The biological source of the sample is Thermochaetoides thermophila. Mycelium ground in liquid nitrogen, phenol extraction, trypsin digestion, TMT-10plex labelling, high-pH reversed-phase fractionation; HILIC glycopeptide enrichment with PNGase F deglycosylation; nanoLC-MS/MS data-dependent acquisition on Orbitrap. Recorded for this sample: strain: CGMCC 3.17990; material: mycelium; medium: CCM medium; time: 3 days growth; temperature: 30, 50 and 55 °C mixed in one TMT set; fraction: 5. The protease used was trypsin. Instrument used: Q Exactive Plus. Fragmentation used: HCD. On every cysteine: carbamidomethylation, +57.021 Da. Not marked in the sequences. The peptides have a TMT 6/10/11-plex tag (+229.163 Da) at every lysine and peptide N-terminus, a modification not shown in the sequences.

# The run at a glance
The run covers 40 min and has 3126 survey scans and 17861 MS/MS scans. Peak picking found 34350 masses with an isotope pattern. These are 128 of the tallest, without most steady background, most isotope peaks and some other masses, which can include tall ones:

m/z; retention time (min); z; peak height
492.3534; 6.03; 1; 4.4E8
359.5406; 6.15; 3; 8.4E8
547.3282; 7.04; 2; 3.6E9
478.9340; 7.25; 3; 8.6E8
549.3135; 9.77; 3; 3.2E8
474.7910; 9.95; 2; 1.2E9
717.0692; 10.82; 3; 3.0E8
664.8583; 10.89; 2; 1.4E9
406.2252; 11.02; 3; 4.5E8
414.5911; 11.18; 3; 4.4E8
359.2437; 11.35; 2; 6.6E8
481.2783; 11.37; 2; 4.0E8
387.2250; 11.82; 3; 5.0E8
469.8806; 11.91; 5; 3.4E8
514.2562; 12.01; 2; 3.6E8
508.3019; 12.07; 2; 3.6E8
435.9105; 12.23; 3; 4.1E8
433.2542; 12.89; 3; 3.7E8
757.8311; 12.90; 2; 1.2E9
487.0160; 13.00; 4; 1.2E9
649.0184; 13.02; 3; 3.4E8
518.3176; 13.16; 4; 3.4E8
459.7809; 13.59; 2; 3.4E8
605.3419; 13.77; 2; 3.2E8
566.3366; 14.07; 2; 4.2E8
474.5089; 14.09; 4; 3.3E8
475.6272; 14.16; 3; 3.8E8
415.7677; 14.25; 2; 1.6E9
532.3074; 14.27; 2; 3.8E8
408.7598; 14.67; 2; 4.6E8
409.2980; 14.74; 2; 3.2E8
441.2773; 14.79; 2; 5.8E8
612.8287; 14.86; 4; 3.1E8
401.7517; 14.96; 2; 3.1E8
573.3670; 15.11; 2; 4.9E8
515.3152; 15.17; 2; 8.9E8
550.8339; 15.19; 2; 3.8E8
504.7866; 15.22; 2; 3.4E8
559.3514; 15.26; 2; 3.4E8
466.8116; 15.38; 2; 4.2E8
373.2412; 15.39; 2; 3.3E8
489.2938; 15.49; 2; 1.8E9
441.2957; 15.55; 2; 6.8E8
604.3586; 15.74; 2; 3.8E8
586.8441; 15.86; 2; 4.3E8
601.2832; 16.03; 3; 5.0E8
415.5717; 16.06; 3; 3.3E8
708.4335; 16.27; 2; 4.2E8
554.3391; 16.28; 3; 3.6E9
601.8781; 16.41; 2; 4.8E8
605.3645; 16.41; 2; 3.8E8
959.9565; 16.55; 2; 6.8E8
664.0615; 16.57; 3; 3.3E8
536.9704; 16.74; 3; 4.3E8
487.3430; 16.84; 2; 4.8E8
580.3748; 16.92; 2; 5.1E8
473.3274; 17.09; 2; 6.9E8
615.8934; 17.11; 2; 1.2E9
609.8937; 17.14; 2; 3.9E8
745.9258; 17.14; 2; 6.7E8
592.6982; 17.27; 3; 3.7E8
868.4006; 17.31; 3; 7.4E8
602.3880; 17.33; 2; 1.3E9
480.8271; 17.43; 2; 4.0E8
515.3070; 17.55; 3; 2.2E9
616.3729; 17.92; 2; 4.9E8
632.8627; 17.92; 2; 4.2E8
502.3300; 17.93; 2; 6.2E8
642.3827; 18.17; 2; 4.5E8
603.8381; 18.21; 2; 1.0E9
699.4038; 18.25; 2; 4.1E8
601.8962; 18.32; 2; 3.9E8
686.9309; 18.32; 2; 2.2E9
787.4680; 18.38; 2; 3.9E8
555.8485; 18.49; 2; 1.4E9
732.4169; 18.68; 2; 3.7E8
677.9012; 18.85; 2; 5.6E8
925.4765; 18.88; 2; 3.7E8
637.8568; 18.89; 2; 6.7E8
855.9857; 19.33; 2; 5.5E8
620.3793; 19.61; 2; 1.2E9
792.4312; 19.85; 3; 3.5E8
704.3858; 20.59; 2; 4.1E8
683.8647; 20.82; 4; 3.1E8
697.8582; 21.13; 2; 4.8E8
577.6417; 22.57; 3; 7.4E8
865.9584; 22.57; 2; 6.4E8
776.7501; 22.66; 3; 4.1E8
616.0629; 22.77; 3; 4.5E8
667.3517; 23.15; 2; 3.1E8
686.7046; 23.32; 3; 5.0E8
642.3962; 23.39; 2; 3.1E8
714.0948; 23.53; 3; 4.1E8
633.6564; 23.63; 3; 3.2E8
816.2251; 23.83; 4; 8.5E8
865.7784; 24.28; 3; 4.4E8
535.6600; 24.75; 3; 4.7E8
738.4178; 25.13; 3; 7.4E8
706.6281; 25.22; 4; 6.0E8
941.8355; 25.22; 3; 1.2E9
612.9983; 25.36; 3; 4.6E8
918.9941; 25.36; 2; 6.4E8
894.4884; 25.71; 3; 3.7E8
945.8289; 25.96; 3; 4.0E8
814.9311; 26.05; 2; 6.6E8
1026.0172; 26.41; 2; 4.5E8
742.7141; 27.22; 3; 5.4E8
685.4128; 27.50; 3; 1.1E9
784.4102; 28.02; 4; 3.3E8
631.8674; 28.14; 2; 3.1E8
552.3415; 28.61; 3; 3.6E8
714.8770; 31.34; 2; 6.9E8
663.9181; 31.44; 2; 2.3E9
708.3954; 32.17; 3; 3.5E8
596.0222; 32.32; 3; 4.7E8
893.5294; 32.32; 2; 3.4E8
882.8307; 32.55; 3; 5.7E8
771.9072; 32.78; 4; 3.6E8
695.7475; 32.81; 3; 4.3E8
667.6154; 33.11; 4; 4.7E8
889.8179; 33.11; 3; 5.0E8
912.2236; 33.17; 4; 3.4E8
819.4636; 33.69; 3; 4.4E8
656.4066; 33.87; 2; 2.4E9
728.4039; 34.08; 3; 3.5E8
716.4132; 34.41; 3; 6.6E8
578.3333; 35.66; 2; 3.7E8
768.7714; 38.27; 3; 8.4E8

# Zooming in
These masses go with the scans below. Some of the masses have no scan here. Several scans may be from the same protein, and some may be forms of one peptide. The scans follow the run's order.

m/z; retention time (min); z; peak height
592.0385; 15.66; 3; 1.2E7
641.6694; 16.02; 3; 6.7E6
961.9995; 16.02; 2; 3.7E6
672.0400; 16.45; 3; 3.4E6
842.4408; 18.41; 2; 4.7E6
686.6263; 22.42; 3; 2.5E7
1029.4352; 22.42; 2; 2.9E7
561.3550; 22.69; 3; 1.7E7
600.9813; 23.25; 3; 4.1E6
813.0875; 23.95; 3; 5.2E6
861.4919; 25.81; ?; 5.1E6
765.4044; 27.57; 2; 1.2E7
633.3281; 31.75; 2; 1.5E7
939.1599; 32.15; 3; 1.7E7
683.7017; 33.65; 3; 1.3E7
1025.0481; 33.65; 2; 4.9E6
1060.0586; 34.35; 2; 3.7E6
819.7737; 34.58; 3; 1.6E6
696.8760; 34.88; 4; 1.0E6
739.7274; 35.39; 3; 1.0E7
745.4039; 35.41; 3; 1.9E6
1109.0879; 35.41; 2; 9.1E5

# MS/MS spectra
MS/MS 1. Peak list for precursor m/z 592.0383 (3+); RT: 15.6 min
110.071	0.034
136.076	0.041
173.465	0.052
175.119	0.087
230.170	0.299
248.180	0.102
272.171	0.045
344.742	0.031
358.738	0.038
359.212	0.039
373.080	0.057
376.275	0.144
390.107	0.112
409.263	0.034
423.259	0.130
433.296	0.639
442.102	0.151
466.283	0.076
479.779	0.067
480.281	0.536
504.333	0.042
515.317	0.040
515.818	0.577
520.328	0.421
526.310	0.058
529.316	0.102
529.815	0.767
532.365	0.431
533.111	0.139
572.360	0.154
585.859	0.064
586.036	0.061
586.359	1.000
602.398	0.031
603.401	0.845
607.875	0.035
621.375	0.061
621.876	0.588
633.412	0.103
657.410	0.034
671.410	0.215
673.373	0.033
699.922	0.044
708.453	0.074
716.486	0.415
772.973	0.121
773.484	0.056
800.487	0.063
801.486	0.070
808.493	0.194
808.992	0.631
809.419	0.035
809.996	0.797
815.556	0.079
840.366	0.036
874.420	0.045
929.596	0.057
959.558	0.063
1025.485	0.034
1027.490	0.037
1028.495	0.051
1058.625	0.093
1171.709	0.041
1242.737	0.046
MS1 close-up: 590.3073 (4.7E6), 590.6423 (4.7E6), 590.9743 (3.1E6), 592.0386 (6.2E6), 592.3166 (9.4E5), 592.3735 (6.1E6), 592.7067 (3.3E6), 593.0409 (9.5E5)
Annotation: intact tag 230.170, b(2)^2 358.738, b(1) 359.212, y(1) 376.275, b(3)^2 423.259, y(2) 433.296, b(4)^2 480.281, b(5)^2 529.815, y(3) 532.365, precursor-H2O^3 586.036, b(6)^2 586.359, y(4) 603.401, b(7)^2 621.876, b(8)^2 671.410, b(9)^2 699.922, y(9)^2 708.453, y(5) 716.486, y(6) 815.556, y(7) 929.596, b(4) 959.558, b(5) 1058.625, b(6) 1171.709, b(7) 1242.737
Rank 1: EKENVIAVGK
Confidence: 0.99
From: SANT SWI3, ADA2, N-coR and TFIIIB'' DNA-binding domain-containing protein (CTHT_0012090, G0S124, Chaetomium thermophilum)

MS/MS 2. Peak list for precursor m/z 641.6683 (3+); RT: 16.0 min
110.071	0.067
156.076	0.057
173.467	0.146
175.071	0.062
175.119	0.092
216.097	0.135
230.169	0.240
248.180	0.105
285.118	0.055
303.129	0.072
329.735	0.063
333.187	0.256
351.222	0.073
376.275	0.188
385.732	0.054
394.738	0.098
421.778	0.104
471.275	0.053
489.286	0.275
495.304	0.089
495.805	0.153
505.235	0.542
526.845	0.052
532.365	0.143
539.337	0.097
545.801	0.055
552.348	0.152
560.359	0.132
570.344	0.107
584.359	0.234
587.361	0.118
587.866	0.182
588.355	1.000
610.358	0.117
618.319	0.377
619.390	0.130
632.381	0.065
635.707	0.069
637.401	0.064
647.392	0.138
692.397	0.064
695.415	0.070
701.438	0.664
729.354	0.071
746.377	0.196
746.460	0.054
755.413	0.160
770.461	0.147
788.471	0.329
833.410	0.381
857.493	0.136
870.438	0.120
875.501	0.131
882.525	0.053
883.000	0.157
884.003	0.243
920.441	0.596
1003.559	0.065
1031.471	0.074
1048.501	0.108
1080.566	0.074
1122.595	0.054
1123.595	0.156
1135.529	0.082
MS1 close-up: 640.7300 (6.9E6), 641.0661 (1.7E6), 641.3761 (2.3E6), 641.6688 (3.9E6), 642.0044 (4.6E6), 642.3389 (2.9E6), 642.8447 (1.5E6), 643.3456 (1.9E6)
Annotation: internal-SS 175.071, y(1) 175.119, y(4)-NH3^2 216.097, intact tag 230.169, internal-SSQ-H2O 285.118, internal-SSQ 303.129, y(3) 333.187, b(3)-H2O 471.275, b(3) 489.286, y(5) 505.235, a(4) 560.359, b(4)-H2O 570.344, b(4) 588.355, y(6) 618.319, b(5) 701.438, y(7)-NH3 729.354, y(7) 746.377, b(6)-H2O 770.461, b(6) 788.471, y(8) 833.410, b(7)-H2O 857.493, b(7) 875.501, y(9) 920.441, b(8) 1003.559, y(10)-NH3 1031.471, y(10) 1048.501, y(11) 1135.529
Rank 1: TASVLSSQSSQLGDASR
Confidence: 0.99
From: SANT SWI3, ADA2, N-coR and TFIIIB'' DNA-binding domain-containing protein (CTHT_0012090, G0S124, Chaetomium thermophilum)

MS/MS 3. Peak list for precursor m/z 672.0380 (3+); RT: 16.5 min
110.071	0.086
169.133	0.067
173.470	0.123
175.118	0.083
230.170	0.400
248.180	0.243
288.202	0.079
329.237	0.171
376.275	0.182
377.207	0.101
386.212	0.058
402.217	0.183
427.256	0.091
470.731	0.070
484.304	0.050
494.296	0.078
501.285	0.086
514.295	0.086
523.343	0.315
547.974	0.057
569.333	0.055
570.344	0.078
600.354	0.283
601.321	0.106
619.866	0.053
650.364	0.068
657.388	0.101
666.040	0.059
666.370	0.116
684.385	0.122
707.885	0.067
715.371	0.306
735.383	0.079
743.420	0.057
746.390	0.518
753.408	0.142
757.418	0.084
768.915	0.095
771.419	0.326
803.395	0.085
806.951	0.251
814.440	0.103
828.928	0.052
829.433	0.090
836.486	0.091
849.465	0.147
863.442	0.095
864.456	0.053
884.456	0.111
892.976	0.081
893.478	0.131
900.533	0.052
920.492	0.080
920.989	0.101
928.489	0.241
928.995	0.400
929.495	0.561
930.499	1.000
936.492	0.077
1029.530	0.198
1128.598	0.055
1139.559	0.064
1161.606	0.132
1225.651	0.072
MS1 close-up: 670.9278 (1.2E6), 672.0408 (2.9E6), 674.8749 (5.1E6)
Annotation: intact tag 230.170, y(1) 376.275, b(2) 402.217, b(6)^2 427.256, b(3) 501.285, y(2) 523.343, b(4) 600.354, precursor-H2O^3 666.040, precursor-NH3^3 666.370, y(10)^2 707.885, y(4)-NH3 735.383, b(12)^2 746.390, y(11)^2 757.418, y(12)^2 806.951, b(6)-NH3 836.486, y(5) 849.465, y(6) 936.492, y(8) 1161.606
Rank 1: GDVVPRPQSPNDFK
Confidence: 0.99
From: Alpha-1,2-mannosyltransferase-like protein (CTHT_0037130, G0S7Q1, Chaetomium thermophilum)

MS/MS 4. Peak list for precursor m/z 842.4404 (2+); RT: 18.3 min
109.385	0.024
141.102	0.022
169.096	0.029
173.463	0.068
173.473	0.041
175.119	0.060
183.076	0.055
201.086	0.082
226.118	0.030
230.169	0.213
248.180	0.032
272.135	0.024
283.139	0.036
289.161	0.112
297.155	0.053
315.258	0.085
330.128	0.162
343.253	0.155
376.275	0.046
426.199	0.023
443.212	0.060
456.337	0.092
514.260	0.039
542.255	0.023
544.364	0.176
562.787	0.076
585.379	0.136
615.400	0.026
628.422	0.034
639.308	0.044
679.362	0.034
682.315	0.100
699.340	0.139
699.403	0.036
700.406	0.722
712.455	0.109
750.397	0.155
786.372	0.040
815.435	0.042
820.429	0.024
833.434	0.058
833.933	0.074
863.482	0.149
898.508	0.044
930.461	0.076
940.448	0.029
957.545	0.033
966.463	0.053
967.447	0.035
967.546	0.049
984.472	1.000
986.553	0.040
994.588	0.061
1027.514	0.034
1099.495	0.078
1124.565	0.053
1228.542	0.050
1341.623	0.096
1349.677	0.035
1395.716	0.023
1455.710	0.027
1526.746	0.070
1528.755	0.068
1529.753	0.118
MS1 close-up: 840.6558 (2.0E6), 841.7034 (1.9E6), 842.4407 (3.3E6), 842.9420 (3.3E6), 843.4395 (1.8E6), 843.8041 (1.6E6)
Annotation: y(1) 175.119, intact tag 230.169, y(2)-NH3 272.135, y(2) 289.161, a(1) 315.258, b(1) 343.253, b(2) 456.337, b(3) 585.379, y(6)-NH3 682.315, y(6) 699.340, b(4) 700.406, y(7) 786.372, precursor-H2O^2 833.434, precursor-NH3^2 833.933, b(6) 898.508, y(9)-H2O 966.463, y(9)-NH3 967.447, y(9) 984.472, y(10) 1099.495, y(11) 1228.542, y(12) 1341.623, b(11) 1395.716
Rank 1: LLEDPTSPPSENR
Confidence: 0.99
From: Phospho-2-dehydro-3-deoxyheptonate aldolase (CTHT_0058840, G0SCY7, Chaetomium thermophilum)

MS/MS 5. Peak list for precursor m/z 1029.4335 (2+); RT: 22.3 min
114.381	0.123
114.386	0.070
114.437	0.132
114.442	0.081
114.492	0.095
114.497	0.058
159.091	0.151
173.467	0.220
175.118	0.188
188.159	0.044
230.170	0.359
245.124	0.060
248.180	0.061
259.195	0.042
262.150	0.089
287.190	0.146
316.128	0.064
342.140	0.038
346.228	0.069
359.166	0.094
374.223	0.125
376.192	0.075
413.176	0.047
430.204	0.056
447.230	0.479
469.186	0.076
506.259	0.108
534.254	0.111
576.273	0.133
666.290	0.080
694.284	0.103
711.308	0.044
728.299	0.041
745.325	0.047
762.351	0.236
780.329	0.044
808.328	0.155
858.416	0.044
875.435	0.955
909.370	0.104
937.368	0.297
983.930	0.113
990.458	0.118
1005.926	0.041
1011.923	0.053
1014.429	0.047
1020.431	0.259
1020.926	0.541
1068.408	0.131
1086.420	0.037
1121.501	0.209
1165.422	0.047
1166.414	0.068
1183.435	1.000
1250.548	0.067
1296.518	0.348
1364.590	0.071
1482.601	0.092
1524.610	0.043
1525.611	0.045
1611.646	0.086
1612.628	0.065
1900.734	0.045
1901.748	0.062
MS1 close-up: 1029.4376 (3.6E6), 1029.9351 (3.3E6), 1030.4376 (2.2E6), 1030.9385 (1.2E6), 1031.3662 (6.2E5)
Annotation: W immonium 159.091, y(1) 175.118, intact tag 230.170, y(2)-NH3 245.124, a(1) 259.195, y(2) 262.150, b(1) 287.190, internal-WE 316.128, a(2) 346.228, y(3)-NH3 359.166, b(2) 374.223, y(3) 376.192, y(4)-NH3 430.204, y(4) 447.230, a(3) 506.259, b(3) 534.254, y(5) 576.273, a(4) 666.290, b(4) 694.284, y(6)-NH3 745.325, y(6) 762.351, a(5) 780.329, b(5) 808.328, y(7)-NH3 858.416, y(7) 875.435, a(6) 909.370, b(6) 937.368, y(8) 990.458, precursor-H2O^2 1020.431, precursor-NH3^2 1020.926, b(7) 1068.408, y(9) 1121.501, b(8)-H2O 1165.422, b(8)-NH3 1166.414, b(8) 1183.435, y(10) 1250.548, b(9) 1296.518, y(11) 1364.590, b(10) 1482.601, y(12) 1524.610, y(12) M+1 1525.611, b(11) 1611.646
Rank 1: GSCCNEMDIWEANSR
Confidence: 0.99
From: Glucanase (CTHT_0045780, G0S9G3, Chaetomium thermophilum)

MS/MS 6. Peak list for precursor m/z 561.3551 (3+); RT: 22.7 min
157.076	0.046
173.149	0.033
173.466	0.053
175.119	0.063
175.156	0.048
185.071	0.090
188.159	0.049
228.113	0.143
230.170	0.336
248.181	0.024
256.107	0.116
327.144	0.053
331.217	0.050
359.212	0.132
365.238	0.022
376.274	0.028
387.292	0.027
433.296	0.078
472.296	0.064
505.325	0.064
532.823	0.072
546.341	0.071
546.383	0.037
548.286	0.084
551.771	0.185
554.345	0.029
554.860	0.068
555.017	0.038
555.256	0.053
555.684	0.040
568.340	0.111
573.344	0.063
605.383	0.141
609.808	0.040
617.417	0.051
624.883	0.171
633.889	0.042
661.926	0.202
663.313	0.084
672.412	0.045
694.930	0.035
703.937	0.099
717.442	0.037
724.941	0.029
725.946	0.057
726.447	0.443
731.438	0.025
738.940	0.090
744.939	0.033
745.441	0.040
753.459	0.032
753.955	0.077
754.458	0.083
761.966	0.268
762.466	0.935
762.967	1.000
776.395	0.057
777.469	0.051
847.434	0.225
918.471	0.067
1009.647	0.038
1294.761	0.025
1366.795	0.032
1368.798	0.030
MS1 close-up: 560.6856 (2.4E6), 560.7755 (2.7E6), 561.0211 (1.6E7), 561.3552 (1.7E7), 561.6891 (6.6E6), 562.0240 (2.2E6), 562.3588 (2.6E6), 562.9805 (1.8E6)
Annotation: -
Rank 1: unknown

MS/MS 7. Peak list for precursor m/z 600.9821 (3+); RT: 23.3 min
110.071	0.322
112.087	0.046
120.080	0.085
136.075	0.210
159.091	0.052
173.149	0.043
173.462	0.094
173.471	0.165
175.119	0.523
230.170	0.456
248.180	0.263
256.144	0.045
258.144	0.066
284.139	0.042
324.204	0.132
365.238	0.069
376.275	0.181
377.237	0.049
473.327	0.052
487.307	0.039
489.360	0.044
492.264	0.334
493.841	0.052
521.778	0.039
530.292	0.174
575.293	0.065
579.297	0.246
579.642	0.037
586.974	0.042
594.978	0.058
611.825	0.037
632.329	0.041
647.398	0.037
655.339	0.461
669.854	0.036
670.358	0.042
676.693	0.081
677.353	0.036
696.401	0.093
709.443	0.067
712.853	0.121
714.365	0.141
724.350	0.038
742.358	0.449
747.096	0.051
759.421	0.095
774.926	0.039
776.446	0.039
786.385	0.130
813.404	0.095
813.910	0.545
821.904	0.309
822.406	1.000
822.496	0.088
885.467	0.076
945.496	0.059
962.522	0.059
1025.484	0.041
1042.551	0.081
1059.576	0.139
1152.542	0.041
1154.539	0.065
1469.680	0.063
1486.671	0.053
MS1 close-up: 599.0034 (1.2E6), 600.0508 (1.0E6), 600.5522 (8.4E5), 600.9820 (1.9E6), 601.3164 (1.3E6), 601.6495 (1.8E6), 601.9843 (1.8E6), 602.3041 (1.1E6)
Annotation: R-NH3 immonium 112.087, F immonium 120.080, Y immonium 136.075, W immonium 159.091, y(1) 175.119, intact tag 230.170, internal-PW-CO 256.144, internal-PW 284.139, y(3)^2 324.204, b(1) 377.237, internal-EK 487.307, b(2) 492.264, y(6)-NH3^2 521.778, y(6)^2 530.292, b(3) 579.297, precursor-H2O^3 594.978, y(7)^2 611.825, y(3) 647.398, y(8)^2 655.339, y(9)^2 712.853, a(4) 714.365, b(4)-H2O 724.350, b(4) 742.358, y(4)-NH3 759.421, y(4) 776.446, b(9)^2 813.910, internal-PWEKD 885.467, y(5)-NH3 945.496, y(5) 962.522, b(6) 1025.484, y(6)-NH3 1042.551, y(6) 1059.576, b(7) 1154.539
Rank 1: FDSYPWEKDR
Confidence: 0.99
From: Uncharacterized protein (CTHT_0005950, G0RYA0, Chaetomium thermophilum)

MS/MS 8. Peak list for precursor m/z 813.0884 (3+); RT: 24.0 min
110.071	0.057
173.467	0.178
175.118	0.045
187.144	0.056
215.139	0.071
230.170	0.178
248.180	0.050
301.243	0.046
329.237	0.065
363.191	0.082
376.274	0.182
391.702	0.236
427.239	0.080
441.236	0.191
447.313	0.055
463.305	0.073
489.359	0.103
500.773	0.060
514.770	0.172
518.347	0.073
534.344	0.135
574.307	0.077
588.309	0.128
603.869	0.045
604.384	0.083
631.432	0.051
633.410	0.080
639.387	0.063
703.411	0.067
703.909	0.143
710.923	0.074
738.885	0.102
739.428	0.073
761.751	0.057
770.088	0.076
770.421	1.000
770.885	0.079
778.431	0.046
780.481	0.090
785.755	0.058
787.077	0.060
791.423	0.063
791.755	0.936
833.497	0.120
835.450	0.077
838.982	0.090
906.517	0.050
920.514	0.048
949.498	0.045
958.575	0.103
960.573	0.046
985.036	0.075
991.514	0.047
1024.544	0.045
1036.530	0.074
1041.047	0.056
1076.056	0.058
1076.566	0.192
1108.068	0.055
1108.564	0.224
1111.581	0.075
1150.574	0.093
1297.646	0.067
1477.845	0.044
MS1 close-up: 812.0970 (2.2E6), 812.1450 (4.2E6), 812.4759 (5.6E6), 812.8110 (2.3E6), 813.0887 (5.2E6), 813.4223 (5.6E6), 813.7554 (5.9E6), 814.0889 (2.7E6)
Annotation: y(1) 175.118, intact tag 230.170, a(1) 301.243, b(1) 329.237, b(8)^2 710.923, precursor-CH4SO^3 791.755, b(5) 833.497, b(10)^2 838.982, b(11)^2 920.514, b(12)^2 985.036
Rank 1: VYLLDKTEQQYEM[+15.9949]M[+15.9949]R
Confidence: 0.90
From: Glucanase (CTHT_0045780, G0S9G3, Chaetomium thermophilum)

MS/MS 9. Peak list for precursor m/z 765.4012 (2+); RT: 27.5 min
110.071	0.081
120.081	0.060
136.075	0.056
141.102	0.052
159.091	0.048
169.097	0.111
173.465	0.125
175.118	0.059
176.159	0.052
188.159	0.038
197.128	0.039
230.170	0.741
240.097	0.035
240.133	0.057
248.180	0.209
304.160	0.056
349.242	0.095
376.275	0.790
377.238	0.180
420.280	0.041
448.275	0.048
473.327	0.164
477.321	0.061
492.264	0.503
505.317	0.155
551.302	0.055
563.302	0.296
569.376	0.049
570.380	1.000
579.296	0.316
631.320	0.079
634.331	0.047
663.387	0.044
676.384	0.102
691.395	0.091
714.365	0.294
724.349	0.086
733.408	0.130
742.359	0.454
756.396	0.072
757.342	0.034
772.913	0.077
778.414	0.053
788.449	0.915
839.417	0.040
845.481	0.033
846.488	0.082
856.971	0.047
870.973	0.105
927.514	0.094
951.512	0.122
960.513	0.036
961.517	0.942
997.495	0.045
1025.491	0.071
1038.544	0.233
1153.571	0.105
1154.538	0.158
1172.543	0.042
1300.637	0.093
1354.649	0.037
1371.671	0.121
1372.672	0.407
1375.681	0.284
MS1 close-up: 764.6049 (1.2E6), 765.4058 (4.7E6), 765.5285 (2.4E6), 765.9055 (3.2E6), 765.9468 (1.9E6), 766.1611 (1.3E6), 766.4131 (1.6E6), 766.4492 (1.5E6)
Compared with scan 7, this peptide measures about 271.14 Da lighter. Shared peaks include scan 7's b(1), b(2), b(3), b(4), b(6) and b(7). Shifted by that mass: that scan's y(4) to 505.317 (y(2) here), y(5) to 691.395 (y(3) here), y(6) to 788.449 (y(4) here).
Annotation: F immonium 120.081, Y immonium 136.075, W immonium 159.091, intact tag 230.170, a(1) 349.242, y(1) 376.275, b(1) 377.238, b(2) 492.264, y(2) 505.317, a(3) 551.302, b(3) 579.296, y(3) 691.395, a(4) 714.365, b(4)-H2O 724.349, b(4) 742.359, precursor-H2O^2 756.396, y(4) 788.449, b(5) 839.417, y(5) 951.512, a(6) 997.495, b(6) 1025.491, y(6) 1038.544, y(7) 1153.571, b(7) 1154.538
Rank 1: FDSYPWEK
Confidence: 0.99
From: Uncharacterized protein (CTHT_0005950, G0RYA0, Chaetomium thermophilum)
Likely co-fragmented peptide: FADLGIDPPK, charge 2, m/z 765.95; its peaks: b(2) 448.275, y(2) 473.327, b(3) 563.302, y(3) 570.380, b(4) 676.384, b(5) 733.408, b(6) 846.488, b(7) 961.517

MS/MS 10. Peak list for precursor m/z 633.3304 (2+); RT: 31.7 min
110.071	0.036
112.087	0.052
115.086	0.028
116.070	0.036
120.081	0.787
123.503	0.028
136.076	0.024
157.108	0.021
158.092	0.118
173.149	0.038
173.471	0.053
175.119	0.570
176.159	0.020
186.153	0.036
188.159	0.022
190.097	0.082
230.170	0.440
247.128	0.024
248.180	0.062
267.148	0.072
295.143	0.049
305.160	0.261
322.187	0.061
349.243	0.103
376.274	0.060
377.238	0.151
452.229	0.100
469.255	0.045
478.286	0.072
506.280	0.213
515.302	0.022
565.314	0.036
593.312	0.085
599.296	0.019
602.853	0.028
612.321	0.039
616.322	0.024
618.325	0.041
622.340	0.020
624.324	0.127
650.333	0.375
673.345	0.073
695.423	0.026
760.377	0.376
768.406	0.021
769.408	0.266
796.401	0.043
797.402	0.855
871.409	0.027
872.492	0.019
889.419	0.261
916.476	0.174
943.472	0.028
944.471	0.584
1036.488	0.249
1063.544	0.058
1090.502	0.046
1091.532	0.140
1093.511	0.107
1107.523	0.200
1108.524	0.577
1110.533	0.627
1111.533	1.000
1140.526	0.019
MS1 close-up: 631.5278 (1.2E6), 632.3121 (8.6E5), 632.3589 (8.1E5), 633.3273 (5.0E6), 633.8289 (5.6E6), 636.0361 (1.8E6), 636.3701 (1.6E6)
Annotation: R-NH3 immonium 112.087, F immonium 120.081, y(1)-H2O 157.108, y(1)-NH3 158.092, y(1) 175.119, intact tag 230.170, internal-FF-CO 267.148, internal-FF 295.143, y(2)-NH3 305.160, y(2) 322.187, a(1) 349.243, b(1) 377.238, y(3)-NH3 452.229, y(3) 469.255, a(2) 478.286, b(2) 506.280, a(3) 565.314, b(3) 593.312, y(4)-NH3 599.296, y(4) 616.322, a(4) 622.340, precursor-H2O^2 624.324, b(4) 650.333, y(5) 673.345, y(6) 760.377, a(5) 769.408, b(5) 797.402, y(7)-H2O 871.409, y(7) 889.419, a(6) 916.476, b(6) 944.471, a(7) 1063.544, b(7) 1091.532
Rank 1: FESGFFFR
Confidence: 0.99
From: Alpha-1,2-mannosyltransferase-like protein (CTHT_0037130, G0S7Q1, Chaetomium thermophilum)

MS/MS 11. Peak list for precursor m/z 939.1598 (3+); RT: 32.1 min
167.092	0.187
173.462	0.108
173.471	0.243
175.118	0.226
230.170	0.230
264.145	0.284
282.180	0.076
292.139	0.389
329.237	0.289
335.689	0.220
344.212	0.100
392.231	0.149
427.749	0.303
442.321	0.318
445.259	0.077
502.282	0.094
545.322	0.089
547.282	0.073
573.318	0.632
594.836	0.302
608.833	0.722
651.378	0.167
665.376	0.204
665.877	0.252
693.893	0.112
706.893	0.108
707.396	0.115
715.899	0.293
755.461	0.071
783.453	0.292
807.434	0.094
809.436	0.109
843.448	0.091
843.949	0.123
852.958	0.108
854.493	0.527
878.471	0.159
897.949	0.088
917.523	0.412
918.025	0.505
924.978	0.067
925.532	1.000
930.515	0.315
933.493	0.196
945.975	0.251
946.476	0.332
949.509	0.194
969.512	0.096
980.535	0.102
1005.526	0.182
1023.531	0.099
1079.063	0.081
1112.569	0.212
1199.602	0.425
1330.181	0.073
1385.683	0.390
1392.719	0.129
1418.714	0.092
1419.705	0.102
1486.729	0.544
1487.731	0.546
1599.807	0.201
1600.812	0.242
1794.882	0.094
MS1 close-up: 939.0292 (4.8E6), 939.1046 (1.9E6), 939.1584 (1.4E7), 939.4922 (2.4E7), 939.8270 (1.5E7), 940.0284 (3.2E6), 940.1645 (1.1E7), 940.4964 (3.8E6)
Annotation: -
Rank 1: not identified

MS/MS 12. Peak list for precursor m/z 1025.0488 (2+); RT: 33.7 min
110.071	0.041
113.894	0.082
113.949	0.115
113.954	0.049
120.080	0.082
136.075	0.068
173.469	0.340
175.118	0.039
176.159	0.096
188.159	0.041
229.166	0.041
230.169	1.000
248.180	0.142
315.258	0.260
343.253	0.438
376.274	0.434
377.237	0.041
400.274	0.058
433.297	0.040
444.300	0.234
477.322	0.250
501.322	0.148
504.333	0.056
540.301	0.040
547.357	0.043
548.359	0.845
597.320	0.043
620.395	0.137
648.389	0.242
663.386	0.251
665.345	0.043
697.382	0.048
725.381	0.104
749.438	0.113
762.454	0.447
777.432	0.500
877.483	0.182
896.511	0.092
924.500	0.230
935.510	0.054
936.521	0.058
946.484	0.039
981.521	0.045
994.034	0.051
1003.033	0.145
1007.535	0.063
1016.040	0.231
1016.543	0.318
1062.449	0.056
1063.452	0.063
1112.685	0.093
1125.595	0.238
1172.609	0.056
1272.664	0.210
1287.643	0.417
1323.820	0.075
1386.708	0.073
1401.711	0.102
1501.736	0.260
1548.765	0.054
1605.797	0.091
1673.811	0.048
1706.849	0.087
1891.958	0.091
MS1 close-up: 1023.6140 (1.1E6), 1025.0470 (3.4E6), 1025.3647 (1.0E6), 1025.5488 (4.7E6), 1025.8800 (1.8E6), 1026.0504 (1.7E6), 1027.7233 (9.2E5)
Annotation: F immonium 120.080, intact tag 230.169, a(1) 315.258, b(1) 343.253, y(1) 376.274, b(2) 444.300, y(2) 477.322, b(3) 501.322, y(3) 548.359, a(4) 620.395, b(4) 648.389, y(4) 663.386, a(5) 749.438, y(5) 762.454, b(5) 777.432, y(6) 877.483, a(6) 896.511, b(6) 924.500, b(7)-H2O 1007.535, precursor-H2O^2 1016.040, precursor-NH3^2 1016.543, y(8) 1125.595, b(8) 1172.609, y(9) 1272.664, b(9) 1287.643, b(10) 1386.708, y(10) 1401.711, b(11) 1501.736, y(11) 1548.765, y(12) 1605.797, b(13) 1673.811, y(13) 1706.849
Rank 1: LTGFEFTFDVDATK
Confidence: 0.99
From: Glucanase (CTHT_0045780, G0S9G3, Chaetomium thermophilum)

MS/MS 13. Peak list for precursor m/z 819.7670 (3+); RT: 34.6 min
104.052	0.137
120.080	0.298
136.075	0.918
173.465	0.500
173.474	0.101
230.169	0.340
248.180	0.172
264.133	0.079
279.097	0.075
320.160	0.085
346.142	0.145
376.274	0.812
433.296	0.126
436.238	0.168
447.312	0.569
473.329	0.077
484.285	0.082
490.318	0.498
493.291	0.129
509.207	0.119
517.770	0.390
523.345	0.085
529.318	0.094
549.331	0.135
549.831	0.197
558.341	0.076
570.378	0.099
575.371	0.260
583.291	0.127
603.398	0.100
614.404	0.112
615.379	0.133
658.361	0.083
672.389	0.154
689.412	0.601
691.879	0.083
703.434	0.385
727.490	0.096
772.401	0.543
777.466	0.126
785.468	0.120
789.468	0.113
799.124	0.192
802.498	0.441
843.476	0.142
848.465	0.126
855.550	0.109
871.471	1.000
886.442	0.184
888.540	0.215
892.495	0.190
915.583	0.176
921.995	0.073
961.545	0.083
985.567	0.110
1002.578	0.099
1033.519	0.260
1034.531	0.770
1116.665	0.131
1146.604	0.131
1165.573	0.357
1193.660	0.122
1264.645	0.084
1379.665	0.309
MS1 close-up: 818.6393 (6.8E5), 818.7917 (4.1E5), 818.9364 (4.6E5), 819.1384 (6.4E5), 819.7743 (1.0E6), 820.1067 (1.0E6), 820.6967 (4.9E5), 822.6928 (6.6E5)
Annotation: M immonium 104.052, Y immonium 136.075, intact tag 230.169, internal-DY 279.097, internal-MVD 346.142, y(1) 376.274, y(2) 447.312, internal-YMVD 509.207, b(3) 529.318, y(3)-NH3 558.341, y(3) 575.371, b(4) 658.361, y(4)-NH3 672.389, y(4) 689.412, b(5) 772.401, y(5)-NH3 785.468, y(5) 802.498, a(6) 843.476, b(6) 871.471, y(6) 915.583, b(7) 1034.531, b(8) 1165.573, y(8) 1193.660, b(9) 1264.645, b(10) 1379.665
Rank 1: LADENVYMVDYLLNQAK
Confidence: 0.90
From: Periodic tryptophan protein 2-like protein (CTHT_0061240, G0SF93, Chaetomium thermophilum)

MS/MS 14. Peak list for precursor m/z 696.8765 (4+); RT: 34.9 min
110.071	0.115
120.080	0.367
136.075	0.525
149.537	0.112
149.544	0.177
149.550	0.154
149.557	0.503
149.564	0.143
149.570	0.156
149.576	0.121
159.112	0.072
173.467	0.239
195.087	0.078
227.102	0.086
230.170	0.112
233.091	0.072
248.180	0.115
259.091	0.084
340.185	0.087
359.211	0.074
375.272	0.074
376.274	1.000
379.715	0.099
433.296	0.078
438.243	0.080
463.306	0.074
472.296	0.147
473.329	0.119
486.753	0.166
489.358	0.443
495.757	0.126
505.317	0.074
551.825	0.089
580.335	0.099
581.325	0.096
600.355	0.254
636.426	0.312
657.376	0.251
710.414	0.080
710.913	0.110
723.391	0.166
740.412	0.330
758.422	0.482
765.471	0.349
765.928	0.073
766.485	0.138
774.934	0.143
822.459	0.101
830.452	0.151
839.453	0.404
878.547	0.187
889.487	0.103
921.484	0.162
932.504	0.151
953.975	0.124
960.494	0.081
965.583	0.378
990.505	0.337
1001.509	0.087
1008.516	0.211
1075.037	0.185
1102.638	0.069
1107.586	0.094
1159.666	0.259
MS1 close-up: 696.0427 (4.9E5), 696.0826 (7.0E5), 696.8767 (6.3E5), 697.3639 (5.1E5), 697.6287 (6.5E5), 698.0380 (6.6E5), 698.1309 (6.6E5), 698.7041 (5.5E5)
Annotation: H immonium 110.071, F immonium 120.080, Y immonium 136.075, internal-GH 195.087, intact tag 230.170, internal-EE 259.091, b(1) 359.211, y(1) 376.274, b(2) 472.296, y(2) 489.358, y(7)^2 551.825, y(8)^2 580.335, b(3) 600.355, y(3) 636.426, b(4) 657.376, y(10)^2 710.414, y(10)^2 M+1 710.913, b(5)-H2O 740.412, b(5) 758.422, y(4) 765.471, y(11)-H2O^2 765.928, y(11)^2 774.934, y(12)-H2O^2 830.452, y(12)^2 839.453, y(5) 878.547, b(6) 921.484, y(14)^2 932.504, b(15)^2 953.975, y(6) 965.583, b(7)-H2O 990.505, b(16)-H2O^2 1001.509, b(7) 1008.516, b(17)^2 1075.037, y(7) 1102.638, b(8) 1107.586, y(8) 1159.666
Rank 1: ELQGTYSVEEFIGHSIEFIK
Confidence: 0.99
From: SANT SWI3, ADA2, N-coR and TFIIIB'' DNA-binding domain-containing protein (CTHT_0012090, G0S124, Chaetomium thermophilum)

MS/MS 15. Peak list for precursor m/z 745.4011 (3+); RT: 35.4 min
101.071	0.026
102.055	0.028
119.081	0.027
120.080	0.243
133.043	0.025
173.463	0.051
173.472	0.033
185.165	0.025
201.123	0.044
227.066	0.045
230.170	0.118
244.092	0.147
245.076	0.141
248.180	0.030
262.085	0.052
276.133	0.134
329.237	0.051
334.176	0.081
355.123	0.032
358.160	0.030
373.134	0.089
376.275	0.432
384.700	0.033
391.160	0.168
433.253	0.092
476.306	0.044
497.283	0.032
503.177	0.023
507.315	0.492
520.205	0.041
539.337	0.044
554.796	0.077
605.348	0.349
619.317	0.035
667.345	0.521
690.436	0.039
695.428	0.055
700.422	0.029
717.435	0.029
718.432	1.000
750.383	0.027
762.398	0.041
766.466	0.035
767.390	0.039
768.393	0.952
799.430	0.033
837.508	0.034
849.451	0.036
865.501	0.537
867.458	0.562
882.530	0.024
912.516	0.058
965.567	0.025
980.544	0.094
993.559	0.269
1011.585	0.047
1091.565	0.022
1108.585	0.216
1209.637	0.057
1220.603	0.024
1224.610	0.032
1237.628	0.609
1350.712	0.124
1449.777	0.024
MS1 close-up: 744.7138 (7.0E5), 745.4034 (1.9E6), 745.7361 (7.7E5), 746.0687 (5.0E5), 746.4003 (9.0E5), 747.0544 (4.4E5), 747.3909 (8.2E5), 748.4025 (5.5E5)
Annotation: Q immonium 101.071, E immonium 102.055, F immonium 120.080, C(cam) immonium 133.043, internal-VT 201.123, internal-DE-H2O 227.066, intact tag 230.170, internal-QD 244.092, internal-DE 245.076, internal-TC 262.085, internal-FQ 276.133, b(1) 329.237, internal-QDE-H2O 355.123, internal-DEI 358.160, internal-QDE 373.134, y(1) 376.275, internal-FQD 391.160, b(2) 476.306, internal-FQDE 520.205, b(3) 605.348, a(4) 690.436, b(4)-H2O 700.422, b(4) 718.432, a(5) 837.508, b(5) 865.501, a(6) 965.567, b(6) 993.559, b(7)-NH3 1091.565, b(7) 1108.585, a(8) 1209.637, b(8)-NH3 1220.603, b(8) 1237.628, b(9) 1350.712, b(10) 1449.777
Rank 1: VFEIFQDEIVTCM[+15.9949]K as its M+1 isotope
Confidence: 0.90
From: L-lactate dehydrogenase (cytochrome) (CTHT_0003700, G0RZP5, Chaetomium thermophilum)

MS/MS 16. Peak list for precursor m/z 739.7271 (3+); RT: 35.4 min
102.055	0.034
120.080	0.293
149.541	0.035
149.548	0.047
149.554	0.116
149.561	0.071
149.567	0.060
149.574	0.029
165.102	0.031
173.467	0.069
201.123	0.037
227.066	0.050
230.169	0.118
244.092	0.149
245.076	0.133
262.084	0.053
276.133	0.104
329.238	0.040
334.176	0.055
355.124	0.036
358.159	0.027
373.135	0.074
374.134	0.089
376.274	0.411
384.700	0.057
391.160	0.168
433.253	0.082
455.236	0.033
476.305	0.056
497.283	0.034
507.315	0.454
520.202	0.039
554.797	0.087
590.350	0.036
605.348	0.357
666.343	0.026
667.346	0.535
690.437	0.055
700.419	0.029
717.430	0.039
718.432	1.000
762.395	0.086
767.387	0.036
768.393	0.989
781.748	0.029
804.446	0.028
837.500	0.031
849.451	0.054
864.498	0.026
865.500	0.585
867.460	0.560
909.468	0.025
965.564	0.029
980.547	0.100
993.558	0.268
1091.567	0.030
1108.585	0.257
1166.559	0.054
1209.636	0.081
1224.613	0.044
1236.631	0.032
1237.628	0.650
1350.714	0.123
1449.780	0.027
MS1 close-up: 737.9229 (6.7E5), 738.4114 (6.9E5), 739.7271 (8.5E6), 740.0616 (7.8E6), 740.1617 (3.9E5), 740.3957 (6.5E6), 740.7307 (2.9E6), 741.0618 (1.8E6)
Annotation: E immonium 102.055, F immonium 120.080, internal-VT 201.123, internal-DE-H2O 227.066, intact tag 230.169, internal-QD 244.092, internal-DE 245.076, internal-TC 262.084, internal-FQ 276.133, b(1) 329.238, y(3)^2 334.176, internal-QDE-H2O 355.124, internal-DEI 358.159, internal-QDE 373.135, y(1) 376.274, y(4)^2 384.700, internal-FQD 391.160, b(2) 476.305, y(2) 507.315, internal-FQDE 520.202, b(3) 605.348, y(3) 667.346, a(4) 690.437, b(4)-H2O 700.419, b(4) 718.432, y(4) 768.393, a(5) 837.500, y(5)-H2O 849.451, b(5) 865.500, y(5) 867.460, a(6) 965.564, y(6) 980.547, b(6) 993.558, b(7)-NH3 1091.567, b(7) 1108.585, a(8) 1209.636, y(8) 1224.613, b(8) 1237.628, b(9) 1350.714, b(10) 1449.780
Rank 1: VFEIFQDEIVTCMK
Confidence: 0.99
From: L-lactate dehydrogenase (cytochrome) (CTHT_0003700, G0RZP5, Chaetomium thermophilum)

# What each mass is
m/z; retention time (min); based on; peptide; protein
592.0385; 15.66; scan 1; EKENVIAVGK; SANT SWI3, ADA2, N-coR and TFIIIB'' DNA-binding domain-containing protein (G0S124)
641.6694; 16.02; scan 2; TASVLSSQSSQLGDASR; SANT SWI3, ADA2, N-coR and TFIIIB'' DNA-binding domain-containing protein (G0S124)
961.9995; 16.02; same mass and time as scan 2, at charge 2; TASVLSSQSSQLGDASR; SANT SWI3, ADA2, N-coR and TFIIIB'' DNA-binding domain-containing protein (G0S124)
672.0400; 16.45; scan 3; GDVVPRPQSPNDFK; Alpha-1,2-mannosyltransferase-like protein (G0S7Q1)
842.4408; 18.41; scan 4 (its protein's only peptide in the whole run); LLEDPTSPPSENR; Phospho-2-dehydro-3-deoxyheptonate aldolase (G0SCY7) (rests on one peptide)
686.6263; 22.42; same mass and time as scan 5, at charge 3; GSCCNEMDIWEANSR; Glucanase (G0S9G3)
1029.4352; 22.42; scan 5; GSCCNEMDIWEANSR; Glucanase (G0S9G3)
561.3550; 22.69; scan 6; not assigned; -
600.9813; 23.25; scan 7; FDSYPWEKDR; Uncharacterized protein (G0RYA0)
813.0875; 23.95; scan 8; VYLLDKTEQQYEM[+15.9949]M[+15.9949]R; Glucanase (G0S9G3)
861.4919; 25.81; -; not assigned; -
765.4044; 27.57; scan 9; FDSYPWEK; Uncharacterized protein (G0RYA0)
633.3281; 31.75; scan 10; FESGFFFR; Alpha-1,2-mannosyltransferase-like protein (G0S7Q1)
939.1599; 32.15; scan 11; not assigned; -
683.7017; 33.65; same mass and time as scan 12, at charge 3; LTGFEFTFDVDATK; Glucanase (G0S9G3)
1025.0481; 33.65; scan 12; LTGFEFTFDVDATK; Glucanase (G0S9G3)
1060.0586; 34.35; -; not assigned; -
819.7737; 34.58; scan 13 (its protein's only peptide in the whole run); LADENVYMVDYLLNQAK; Periodic tryptophan protein 2-like protein (G0SF93) (rests on one peptide)
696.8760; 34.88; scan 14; ELQGTYSVEEFIGHSIEFIK; SANT SWI3, ADA2, N-coR and TFIIIB'' DNA-binding domain-containing protein (G0S124)
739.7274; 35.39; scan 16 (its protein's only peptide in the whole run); VFEIFQDEIVTCMK; L-lactate dehydrogenase (cytochrome) (G0RZP5) (rests on one peptide)
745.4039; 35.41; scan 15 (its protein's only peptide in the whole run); VFEIFQDEIVTCM[+15.9949]K as its M+1 isotope; L-lactate dehydrogenase (cytochrome) (G0RZP5) (rests on one peptide)
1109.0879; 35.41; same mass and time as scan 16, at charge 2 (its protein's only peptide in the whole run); VFEIFQDEIVTCMK; L-lactate dehydrogenase (cytochrome) (G0RZP5) (rests on one peptide)

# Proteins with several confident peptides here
- Scans 1, 2 and 14: 3 peptides of SANT SWI3, ADA2, N-coR and TFIIIB'' DNA-binding domain-containing protein (CTHT_0012090, G0S124, Chaetomium thermophilum). These scans cover residues 159-175, 415-434 and 728-737 of its 831 residues.
- Scans 3 and 10: 2 peptides of Alpha-1,2-mannosyltransferase-like protein (CTHT_0037130, G0S7Q1, Chaetomium thermophilum). These scans cover residues 79-92 and 231-238 of its 447 residues.
- Scans 5, 8 and 12: 3 peptides of Glucanase (CTHT_0045780, G0S9G3, Chaetomium thermophilum). These scans cover residues 123-151 and 206-220 of its 425 residues.
- Scans 7 and 9: 2 peptides of Uncharacterized protein (CTHT_0005950, G0RYA0, Chaetomium thermophilum). These scans cover residues 34-43 of its 254 residues.